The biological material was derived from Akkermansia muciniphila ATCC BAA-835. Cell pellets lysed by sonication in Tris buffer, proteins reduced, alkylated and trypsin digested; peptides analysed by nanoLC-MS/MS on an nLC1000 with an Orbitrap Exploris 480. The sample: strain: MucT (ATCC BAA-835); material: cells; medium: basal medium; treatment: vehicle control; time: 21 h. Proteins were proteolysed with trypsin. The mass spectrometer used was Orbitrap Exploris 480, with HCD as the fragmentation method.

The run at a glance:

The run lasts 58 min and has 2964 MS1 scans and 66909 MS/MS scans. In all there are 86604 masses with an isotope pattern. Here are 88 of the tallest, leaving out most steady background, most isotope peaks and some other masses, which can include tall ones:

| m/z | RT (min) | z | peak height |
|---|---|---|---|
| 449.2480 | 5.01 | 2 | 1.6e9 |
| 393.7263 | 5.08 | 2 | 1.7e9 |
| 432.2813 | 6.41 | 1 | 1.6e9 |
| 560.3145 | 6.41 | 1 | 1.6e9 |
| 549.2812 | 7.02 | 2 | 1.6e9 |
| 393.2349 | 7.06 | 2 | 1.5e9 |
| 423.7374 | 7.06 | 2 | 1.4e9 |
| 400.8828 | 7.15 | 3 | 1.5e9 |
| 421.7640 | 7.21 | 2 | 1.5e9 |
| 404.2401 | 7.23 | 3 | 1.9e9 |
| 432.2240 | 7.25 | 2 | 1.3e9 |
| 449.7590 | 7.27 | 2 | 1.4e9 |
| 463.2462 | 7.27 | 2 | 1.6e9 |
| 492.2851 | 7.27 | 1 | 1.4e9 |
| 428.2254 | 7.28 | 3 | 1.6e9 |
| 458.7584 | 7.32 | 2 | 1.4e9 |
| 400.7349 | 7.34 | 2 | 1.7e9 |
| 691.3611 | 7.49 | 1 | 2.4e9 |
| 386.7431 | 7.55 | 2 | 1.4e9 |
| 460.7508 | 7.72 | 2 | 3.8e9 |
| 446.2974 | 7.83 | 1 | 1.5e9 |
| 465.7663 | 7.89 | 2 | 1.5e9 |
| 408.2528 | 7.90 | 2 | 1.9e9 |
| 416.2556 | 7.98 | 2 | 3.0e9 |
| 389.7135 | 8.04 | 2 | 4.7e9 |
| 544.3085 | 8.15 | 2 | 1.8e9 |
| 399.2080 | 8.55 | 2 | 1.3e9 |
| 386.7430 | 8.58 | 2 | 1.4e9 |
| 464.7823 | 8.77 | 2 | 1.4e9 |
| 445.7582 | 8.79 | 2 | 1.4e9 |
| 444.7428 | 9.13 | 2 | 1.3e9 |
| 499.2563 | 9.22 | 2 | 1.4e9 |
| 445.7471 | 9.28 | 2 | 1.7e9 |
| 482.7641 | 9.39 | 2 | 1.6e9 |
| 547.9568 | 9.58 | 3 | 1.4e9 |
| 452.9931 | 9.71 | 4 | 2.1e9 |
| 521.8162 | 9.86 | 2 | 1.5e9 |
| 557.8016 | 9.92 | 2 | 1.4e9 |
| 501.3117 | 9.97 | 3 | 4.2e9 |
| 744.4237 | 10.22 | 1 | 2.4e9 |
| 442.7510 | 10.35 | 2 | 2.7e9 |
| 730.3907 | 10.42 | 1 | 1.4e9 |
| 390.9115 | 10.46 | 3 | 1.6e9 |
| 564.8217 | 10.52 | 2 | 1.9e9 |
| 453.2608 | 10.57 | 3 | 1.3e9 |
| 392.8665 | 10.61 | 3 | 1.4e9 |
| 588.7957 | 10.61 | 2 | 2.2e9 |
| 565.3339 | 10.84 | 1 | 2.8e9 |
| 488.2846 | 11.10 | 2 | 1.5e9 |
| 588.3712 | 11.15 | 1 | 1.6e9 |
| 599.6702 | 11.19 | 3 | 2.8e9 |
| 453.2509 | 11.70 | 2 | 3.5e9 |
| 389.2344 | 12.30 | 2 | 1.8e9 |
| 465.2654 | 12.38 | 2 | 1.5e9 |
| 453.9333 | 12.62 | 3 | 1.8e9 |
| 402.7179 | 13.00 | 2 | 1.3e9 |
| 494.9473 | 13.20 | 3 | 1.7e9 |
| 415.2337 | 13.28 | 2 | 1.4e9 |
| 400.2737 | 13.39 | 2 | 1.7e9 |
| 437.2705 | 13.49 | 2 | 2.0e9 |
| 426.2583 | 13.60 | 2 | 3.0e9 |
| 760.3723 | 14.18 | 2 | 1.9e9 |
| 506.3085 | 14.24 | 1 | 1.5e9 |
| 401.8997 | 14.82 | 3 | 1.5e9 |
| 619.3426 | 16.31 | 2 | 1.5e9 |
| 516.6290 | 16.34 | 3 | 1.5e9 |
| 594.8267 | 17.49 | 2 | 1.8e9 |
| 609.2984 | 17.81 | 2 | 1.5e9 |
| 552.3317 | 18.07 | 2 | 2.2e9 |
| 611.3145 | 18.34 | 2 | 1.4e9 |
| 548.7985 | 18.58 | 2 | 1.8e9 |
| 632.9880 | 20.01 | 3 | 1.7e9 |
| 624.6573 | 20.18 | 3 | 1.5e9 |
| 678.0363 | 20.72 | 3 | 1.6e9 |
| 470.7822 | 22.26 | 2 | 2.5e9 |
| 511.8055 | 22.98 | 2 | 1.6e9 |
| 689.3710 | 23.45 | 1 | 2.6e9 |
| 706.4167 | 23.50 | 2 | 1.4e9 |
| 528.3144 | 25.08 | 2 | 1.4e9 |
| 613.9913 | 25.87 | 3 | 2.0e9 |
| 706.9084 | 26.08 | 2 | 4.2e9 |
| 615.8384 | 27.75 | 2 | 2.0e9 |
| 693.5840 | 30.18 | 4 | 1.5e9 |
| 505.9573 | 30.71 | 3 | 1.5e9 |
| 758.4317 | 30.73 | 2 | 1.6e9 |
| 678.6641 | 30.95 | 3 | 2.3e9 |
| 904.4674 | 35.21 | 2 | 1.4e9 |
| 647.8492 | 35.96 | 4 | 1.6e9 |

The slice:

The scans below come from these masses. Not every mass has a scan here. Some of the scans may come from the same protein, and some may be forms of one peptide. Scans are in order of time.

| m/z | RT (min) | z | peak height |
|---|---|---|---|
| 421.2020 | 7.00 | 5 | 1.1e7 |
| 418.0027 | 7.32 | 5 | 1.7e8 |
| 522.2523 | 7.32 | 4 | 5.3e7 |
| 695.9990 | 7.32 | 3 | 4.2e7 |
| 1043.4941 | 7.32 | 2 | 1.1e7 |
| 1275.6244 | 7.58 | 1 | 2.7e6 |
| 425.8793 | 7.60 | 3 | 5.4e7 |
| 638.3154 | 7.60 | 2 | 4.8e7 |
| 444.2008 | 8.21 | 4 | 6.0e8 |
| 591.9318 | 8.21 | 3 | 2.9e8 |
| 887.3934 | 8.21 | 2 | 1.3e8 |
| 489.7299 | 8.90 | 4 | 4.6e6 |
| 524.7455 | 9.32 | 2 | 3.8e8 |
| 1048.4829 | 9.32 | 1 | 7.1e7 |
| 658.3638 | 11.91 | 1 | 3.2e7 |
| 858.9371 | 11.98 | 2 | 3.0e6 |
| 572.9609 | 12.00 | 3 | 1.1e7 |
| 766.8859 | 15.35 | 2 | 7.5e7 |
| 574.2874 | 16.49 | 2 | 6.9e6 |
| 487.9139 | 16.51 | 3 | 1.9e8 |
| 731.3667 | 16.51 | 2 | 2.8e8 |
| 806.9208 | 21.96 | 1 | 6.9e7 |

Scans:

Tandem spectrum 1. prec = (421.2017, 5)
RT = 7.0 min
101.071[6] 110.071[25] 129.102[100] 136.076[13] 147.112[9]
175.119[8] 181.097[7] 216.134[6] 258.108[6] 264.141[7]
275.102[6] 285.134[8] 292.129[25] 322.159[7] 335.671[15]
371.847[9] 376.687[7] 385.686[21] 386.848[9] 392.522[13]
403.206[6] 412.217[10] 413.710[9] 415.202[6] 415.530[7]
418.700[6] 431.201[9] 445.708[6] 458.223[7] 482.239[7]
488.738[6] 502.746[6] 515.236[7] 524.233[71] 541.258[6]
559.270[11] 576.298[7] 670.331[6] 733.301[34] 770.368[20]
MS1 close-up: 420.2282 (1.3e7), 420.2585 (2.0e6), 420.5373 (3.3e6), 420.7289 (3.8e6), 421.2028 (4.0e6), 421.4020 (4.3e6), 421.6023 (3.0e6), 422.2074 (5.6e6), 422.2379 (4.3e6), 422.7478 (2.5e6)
What it could be: {"RHNFHGSPAAHGSM[Oxidation]MHRR": "30%", "RHNFHGSPAAHGSMM[Oxidation]HRR": "30%"}
Identified fragments under the best match: H immonium 110.071; y1 175.119; y7-64^2 413.710; b7^2 418.700; y7^2 445.708; b8-18^2 458.223; b9^2 502.746

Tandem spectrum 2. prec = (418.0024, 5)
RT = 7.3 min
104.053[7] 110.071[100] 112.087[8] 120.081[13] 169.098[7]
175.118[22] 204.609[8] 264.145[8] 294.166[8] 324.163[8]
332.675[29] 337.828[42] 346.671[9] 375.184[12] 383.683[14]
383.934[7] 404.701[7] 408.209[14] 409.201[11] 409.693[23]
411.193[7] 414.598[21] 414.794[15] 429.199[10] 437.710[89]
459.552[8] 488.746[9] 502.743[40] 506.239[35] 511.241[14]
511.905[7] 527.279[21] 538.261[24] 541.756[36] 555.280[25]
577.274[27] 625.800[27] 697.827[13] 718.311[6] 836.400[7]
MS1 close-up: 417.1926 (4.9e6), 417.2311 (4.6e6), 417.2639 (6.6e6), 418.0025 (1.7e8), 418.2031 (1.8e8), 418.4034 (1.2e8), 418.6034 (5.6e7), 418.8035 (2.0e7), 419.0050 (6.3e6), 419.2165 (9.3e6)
What it could be: {"RHNFHGSPAAHGSMMHRR": "99%"}
Identified fragments: M immonium 104.053; H immonium 110.071; R-17 immonium 112.087; F immonium 120.081; internal-PA 169.098; y1 175.118; b3^2 204.609; b2 294.166; y8^3 337.828; b5^2 346.671; b6^2 375.184; b3 408.209; y6^2 409.201; b7-18^2 409.693; parent-17^5 414.598; y7-17^2 429.199; y7^2 437.710; b9^2 502.743; y8^2 506.239; y14^3 511.241; a4 527.279; b10^2 538.261; y9^2 541.756; b4 555.280; y10^2 577.274; y11^2 625.800; y13^2 697.827

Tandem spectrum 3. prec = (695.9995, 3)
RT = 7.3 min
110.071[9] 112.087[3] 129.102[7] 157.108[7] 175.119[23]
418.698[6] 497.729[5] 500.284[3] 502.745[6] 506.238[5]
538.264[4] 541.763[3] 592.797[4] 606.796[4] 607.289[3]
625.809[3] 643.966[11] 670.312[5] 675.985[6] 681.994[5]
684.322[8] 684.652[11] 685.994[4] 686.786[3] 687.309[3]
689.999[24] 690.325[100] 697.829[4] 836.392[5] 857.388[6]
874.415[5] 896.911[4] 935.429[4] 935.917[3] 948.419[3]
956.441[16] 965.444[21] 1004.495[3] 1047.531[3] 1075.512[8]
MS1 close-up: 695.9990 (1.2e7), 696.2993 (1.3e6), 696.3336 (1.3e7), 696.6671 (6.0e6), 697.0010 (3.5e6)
The same neutral mass as scan 2, in a different charge state and at about the same time. Shared peaks include that scan's b9^2, b10^2, y1, y8^2, y9^2, y11^2 and y13^2.
What it could be: {"RHNFHGSPAAHGSMMHRR": "90%"}
Identified fragments: H immonium 110.071; R-17 immonium 112.087; y1-18 157.108; y1 175.119; b7^2 418.698; y8-17^2 497.729; b9^2 502.745; y8^2 506.238; b10^2 538.264; y9^2 541.763; b11^2 606.796; y11^2 625.809; y17^3 643.966; b13-17^2 670.312; parent-18^3 689.999; parent-17^3 690.325; y13^2 697.829; b7 836.392; y7-17 857.388; y7 874.415; y16^2 896.911; b17^2 956.441; y17^2 965.444; b9 1004.495; a10 1047.531; b10 1075.512

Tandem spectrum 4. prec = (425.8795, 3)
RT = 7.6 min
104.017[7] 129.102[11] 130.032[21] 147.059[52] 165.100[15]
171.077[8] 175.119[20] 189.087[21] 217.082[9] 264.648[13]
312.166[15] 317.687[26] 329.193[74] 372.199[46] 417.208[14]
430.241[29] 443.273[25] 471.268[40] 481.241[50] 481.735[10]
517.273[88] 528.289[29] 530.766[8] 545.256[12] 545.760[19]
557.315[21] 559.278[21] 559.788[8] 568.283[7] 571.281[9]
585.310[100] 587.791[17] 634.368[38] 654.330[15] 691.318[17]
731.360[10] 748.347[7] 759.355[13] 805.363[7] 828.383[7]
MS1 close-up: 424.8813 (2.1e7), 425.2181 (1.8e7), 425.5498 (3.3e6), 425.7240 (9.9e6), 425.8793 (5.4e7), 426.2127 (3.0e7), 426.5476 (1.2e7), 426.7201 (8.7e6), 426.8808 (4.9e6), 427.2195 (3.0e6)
What it could be: {"RTGGVGGC[Propionamide]STPGR": "90%"}
Identified fragments: y3^2 165.100; internal-ST-18 171.077; y1 175.119; internal-ST 189.087; b6^2 264.648; y3-17 312.166; y3 329.193; b4 372.199; y4 430.241; a5 443.273; b5 471.268; y5 517.273; b6 528.289; a7 557.315; b7-17 568.283; b7 585.310; y6 691.318; a8 731.360; y7 748.347; b8 759.355; y8 805.363; b9-18 828.383

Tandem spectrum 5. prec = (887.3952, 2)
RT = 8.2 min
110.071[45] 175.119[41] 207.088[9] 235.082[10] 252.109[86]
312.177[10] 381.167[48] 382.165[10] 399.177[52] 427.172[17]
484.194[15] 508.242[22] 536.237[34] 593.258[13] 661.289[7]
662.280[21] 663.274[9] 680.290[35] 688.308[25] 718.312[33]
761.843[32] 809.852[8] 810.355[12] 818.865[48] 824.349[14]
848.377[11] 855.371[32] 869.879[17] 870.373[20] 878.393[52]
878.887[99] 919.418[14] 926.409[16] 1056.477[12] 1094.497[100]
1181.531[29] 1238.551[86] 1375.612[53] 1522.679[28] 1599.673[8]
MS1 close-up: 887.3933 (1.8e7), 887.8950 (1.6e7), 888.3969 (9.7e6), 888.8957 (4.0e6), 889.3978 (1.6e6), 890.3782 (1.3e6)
What it could be: {"HNFHGSPAAHGSMMHR": "99%"}
Identified fragments: H immonium 110.071; y1 175.119; b2-17 235.082; b2 252.109; y2 312.177; b3-18 381.167; b3 399.177; a4 508.242; b4 536.237; b5 593.258; y5 661.289; b6-18 662.280; b6 680.290; y13^2 688.308; y6 718.312; y14^2 761.843; y15-18^2 809.852; y15-17^2 810.355; y15^2 818.865; b8 848.377; y7 855.371; parent-18^2 878.393; parent-17^2 878.887; b9 919.418; y8 926.409; b10 1056.477; y10 1094.497; y11 1181.531; y12 1238.551; y13 1375.612; y14 1522.679; b15 1599.673

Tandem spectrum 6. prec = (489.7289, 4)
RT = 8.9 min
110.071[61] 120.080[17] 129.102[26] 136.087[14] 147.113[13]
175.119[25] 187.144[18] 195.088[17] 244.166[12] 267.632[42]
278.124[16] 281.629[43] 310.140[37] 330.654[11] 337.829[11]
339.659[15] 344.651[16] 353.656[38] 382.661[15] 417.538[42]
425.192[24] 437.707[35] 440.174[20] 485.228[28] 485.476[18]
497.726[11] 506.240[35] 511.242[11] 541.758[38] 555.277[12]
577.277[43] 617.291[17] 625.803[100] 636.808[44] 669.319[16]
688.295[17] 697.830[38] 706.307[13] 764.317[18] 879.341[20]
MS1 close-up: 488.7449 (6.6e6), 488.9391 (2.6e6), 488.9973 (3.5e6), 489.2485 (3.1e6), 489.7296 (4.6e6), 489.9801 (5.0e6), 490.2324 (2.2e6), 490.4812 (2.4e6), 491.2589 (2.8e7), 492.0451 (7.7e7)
Relative to scan 2, this peptide measures about 130.09 Da lighter. Shared peaks include that scan's y1, y8^2, y8^3, y10^2, y11^2, y13^2 and y14^3. Shifted by that mass, divided by the ion's charge: that scan's b3 to 278.124 (b2 here), b4 to 425.192 (b3 here), b5^2 to 281.629 (b4^2 here), b6^2 to 310.140 (b5^2 here).
What it could be: {"[Delta:H(2)C(2)]-HNFHGSPAAHGSMMHRR": "80%"}
Identified fragments: H immonium 110.071; F immonium 120.080; a1 136.087; y1 175.119; internal-HG 195.088; b2 278.124; b4^2 281.629; b5^2 310.140; y8^3 337.829; b6-18^2 344.651; b6^2 353.656; y11^3 417.538; b3 425.192; parent-18^4 485.228; parent-17^4 485.476; y8-17^2 497.726; y8^2 506.240; y14^3 511.242; y10^2 577.277; y11-17^2 617.291; y11^2 625.803; y12^2 669.319; b6-18 688.295; y13^2 697.830; b6 706.307

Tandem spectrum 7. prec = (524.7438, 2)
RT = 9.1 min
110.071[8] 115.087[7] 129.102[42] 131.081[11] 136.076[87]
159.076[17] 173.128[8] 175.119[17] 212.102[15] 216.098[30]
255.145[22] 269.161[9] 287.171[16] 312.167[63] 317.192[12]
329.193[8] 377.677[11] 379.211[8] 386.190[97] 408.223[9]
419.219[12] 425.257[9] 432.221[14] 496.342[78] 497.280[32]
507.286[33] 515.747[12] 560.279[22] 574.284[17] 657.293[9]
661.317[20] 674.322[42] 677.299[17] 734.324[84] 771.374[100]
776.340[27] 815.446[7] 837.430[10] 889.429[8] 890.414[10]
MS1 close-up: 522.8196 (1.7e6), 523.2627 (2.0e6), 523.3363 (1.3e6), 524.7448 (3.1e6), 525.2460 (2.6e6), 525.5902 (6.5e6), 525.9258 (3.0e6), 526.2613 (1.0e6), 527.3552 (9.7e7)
What it could be: {"TGGVGGCSTPGR": "99%"}
Identified fragments: a2 131.081; b2 159.076; y1 175.119; b3 216.098; y3-17 312.167; y3 329.193; y7 677.299; y8 734.324; y10 890.414

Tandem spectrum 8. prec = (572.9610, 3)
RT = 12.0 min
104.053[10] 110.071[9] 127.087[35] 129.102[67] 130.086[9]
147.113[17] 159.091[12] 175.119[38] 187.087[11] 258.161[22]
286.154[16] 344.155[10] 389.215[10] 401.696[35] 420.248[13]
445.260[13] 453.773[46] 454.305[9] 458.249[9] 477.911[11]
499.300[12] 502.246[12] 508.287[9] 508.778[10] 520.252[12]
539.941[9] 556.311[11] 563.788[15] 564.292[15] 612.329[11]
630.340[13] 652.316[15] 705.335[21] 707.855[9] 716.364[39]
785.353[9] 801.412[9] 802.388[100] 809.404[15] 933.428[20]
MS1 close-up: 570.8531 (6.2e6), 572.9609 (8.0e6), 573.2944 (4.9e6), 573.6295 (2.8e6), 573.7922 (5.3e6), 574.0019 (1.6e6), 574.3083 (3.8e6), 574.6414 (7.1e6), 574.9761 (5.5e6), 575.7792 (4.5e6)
What it could be: {"VWKNQKMPGQMGNAK": "99%"}
Identified fragments: M immonium 104.053; y1-18 129.102; y1-17 130.086; y1 147.113; W immonium 159.091; a2 258.161; b2 286.154; y4 389.215; y8^2 401.696; b7^2 458.249; y13^3 477.911; internal-KNQK 499.300; internal-NQKM 502.246; y5 520.252; y14^3 539.941; y12^2 652.316; y7 705.335; y13-17^2 707.855; y13^2 716.364; y8 802.388; y14^2 809.404; y9 933.428

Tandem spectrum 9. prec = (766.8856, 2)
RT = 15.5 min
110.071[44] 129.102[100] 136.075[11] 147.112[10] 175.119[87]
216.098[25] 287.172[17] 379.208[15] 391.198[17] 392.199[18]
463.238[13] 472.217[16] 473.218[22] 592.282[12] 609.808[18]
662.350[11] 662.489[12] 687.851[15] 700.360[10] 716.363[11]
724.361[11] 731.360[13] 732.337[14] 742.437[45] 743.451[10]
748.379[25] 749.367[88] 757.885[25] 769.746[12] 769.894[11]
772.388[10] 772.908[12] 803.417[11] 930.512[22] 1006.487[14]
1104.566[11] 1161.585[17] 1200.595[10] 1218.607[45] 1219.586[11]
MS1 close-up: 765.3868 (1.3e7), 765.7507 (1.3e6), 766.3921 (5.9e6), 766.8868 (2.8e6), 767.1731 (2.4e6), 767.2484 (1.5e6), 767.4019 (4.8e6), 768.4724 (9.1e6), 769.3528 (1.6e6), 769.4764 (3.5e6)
Against scan 7, the neutral mass is about 484.28 Da heavier. Shared peaks include scan 7's b3. Moved by the same mass: scan 7's y7 to 1161.585 (y10 here), y8 to 1218.607 (y11 here).
What it could be: {"TGGVGGC[Propionamide]STPGRVWK": "90%"}
Identified fragments: y1-18 129.102; y1 147.112; b3 216.098; b13-17^2 592.282; y11^2 609.808; y13^2 687.851; y14^2 716.363; y6 742.437; parent-18^2 757.885; y8 930.512; y9 1104.566; y10 1161.585; y11 1218.607

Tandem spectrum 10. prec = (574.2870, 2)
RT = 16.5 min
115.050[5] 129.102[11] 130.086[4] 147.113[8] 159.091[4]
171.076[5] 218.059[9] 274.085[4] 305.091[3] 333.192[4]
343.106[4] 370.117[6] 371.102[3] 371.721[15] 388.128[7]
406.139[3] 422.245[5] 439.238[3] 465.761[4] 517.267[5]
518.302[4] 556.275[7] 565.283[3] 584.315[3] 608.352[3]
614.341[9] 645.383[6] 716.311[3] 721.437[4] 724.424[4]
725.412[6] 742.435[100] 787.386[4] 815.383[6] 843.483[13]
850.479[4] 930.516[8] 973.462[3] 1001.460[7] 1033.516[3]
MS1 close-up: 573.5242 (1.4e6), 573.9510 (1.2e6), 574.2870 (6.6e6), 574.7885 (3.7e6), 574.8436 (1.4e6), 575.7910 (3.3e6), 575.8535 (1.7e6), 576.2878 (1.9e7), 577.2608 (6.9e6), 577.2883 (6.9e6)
Compared with scan 9, this peptide measures about 385.20 Da lighter. Shared peaks include scan 9's y1, y6 and y8.
What it could be: {"GGCSTPGRVWK": "99%"}
Identified fragments: b2 115.050; y1-18 129.102; y1-17 130.086; y1 147.113; W immonium 159.091; b3 218.059; b4 305.091; y2 333.192; y6^2 371.721; b5-18 388.128; b5 406.139; y7^2 422.245; y8^2 465.761; y9^2 517.267; parent-18^2 565.283; y5 645.383; b8 716.311; y6-17 725.412; y6 742.435; a9 787.386; b9 815.383; y7 843.483; y8 930.516; a10 973.462; b10 1001.460; y9 1033.516

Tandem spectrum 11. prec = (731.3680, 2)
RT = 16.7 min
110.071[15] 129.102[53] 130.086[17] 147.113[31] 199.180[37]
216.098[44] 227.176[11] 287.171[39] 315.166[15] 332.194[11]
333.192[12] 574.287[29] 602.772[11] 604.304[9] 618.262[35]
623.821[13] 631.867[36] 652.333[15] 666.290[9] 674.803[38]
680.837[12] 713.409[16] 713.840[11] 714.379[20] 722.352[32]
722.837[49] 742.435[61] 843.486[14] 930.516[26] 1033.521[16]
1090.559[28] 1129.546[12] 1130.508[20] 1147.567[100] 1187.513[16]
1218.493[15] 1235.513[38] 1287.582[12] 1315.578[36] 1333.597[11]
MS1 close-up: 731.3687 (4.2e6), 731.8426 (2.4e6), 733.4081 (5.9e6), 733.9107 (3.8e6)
Relative to scan 9, this peptide measures about 71.04 Da lighter. Recurring here: scan 9's b3, y1, y6 and y8. Moved by the same mass, divided by the ion's charge: scan 9's y9 to 1033.521, y11 to 1147.567, y11^2 to 574.287, y13^2 to 652.333, y14^2 to 680.837.
What it could be: {"TGGVGGCSTPGRVWK": "99%"}
Identified fragments: y1-18 129.102; y1-17 130.086; y1 147.113; b3 216.098; a4 287.171; b4 315.166; y2 333.192; y11^2 574.287; y12^2 623.821; y13^2 652.333; y14^2 680.837; y6 742.435; y7 843.486; y8 930.516; y9 1033.521; b13 1129.546; y11 1147.567

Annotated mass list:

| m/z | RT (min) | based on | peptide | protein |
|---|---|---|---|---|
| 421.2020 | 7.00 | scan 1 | RHNFHGSPAAHGSM[Oxidation]MHRR (only a guess) | rplC, if the peptide is right |
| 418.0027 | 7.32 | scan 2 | RHNFHGSPAAHGSMMHRR | rplC |
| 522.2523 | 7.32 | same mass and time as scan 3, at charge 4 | RHNFHGSPAAHGSMMHRR | rplC |
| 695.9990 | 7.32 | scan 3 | RHNFHGSPAAHGSMMHRR | rplC |
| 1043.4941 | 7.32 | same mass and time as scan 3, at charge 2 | RHNFHGSPAAHGSMMHRR | rplC |
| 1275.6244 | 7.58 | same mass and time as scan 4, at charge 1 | RTGGVGGC[Propionamide]STPGR | rplC |
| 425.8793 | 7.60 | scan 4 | RTGGVGGC[Propionamide]STPGR | rplC |
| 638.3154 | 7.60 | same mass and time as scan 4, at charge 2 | RTGGVGGC[Propionamide]STPGR | rplC |
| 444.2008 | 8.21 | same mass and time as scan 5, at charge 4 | HNFHGSPAAHGSMMHR | rplC |
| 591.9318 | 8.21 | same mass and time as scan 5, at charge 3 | HNFHGSPAAHGSMMHR | rplC |
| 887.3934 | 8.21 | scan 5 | HNFHGSPAAHGSMMHR | rplC |
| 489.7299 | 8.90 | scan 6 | [Delta:H(2)C(2)]-HNFHGSPAAHGSMMHRR (uncertain) | rplC, if the peptide is right |
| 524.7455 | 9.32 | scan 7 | TGGVGGCSTPGR | rplC |
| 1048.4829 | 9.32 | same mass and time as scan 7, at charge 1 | TGGVGGCSTPGR | rplC |
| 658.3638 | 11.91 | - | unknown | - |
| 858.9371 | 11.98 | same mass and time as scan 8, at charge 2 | VWKNQKMPGQMGNAK | rplC |
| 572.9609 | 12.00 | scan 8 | VWKNQKMPGQMGNAK | rplC |
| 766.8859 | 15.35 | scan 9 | TGGVGGC[Propionamide]STPGRVWK | rplC |
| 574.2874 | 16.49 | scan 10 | GGCSTPGRVWK | rplC |
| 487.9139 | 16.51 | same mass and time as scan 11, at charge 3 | TGGVGGCSTPGRVWK | rplC |
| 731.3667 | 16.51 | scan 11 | TGGVGGCSTPGRVWK | rplC |
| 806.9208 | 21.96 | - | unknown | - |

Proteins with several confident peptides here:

- Scans 2, 3, 4, 5, 7, 8, 9, 10 and 11: 7 peptides of Large ribosomal subunit protein uL3 (rplC, B2UMU0). These scans cover residues 127-171 of its 211 residues. Scans 1 and 6 may belong here too.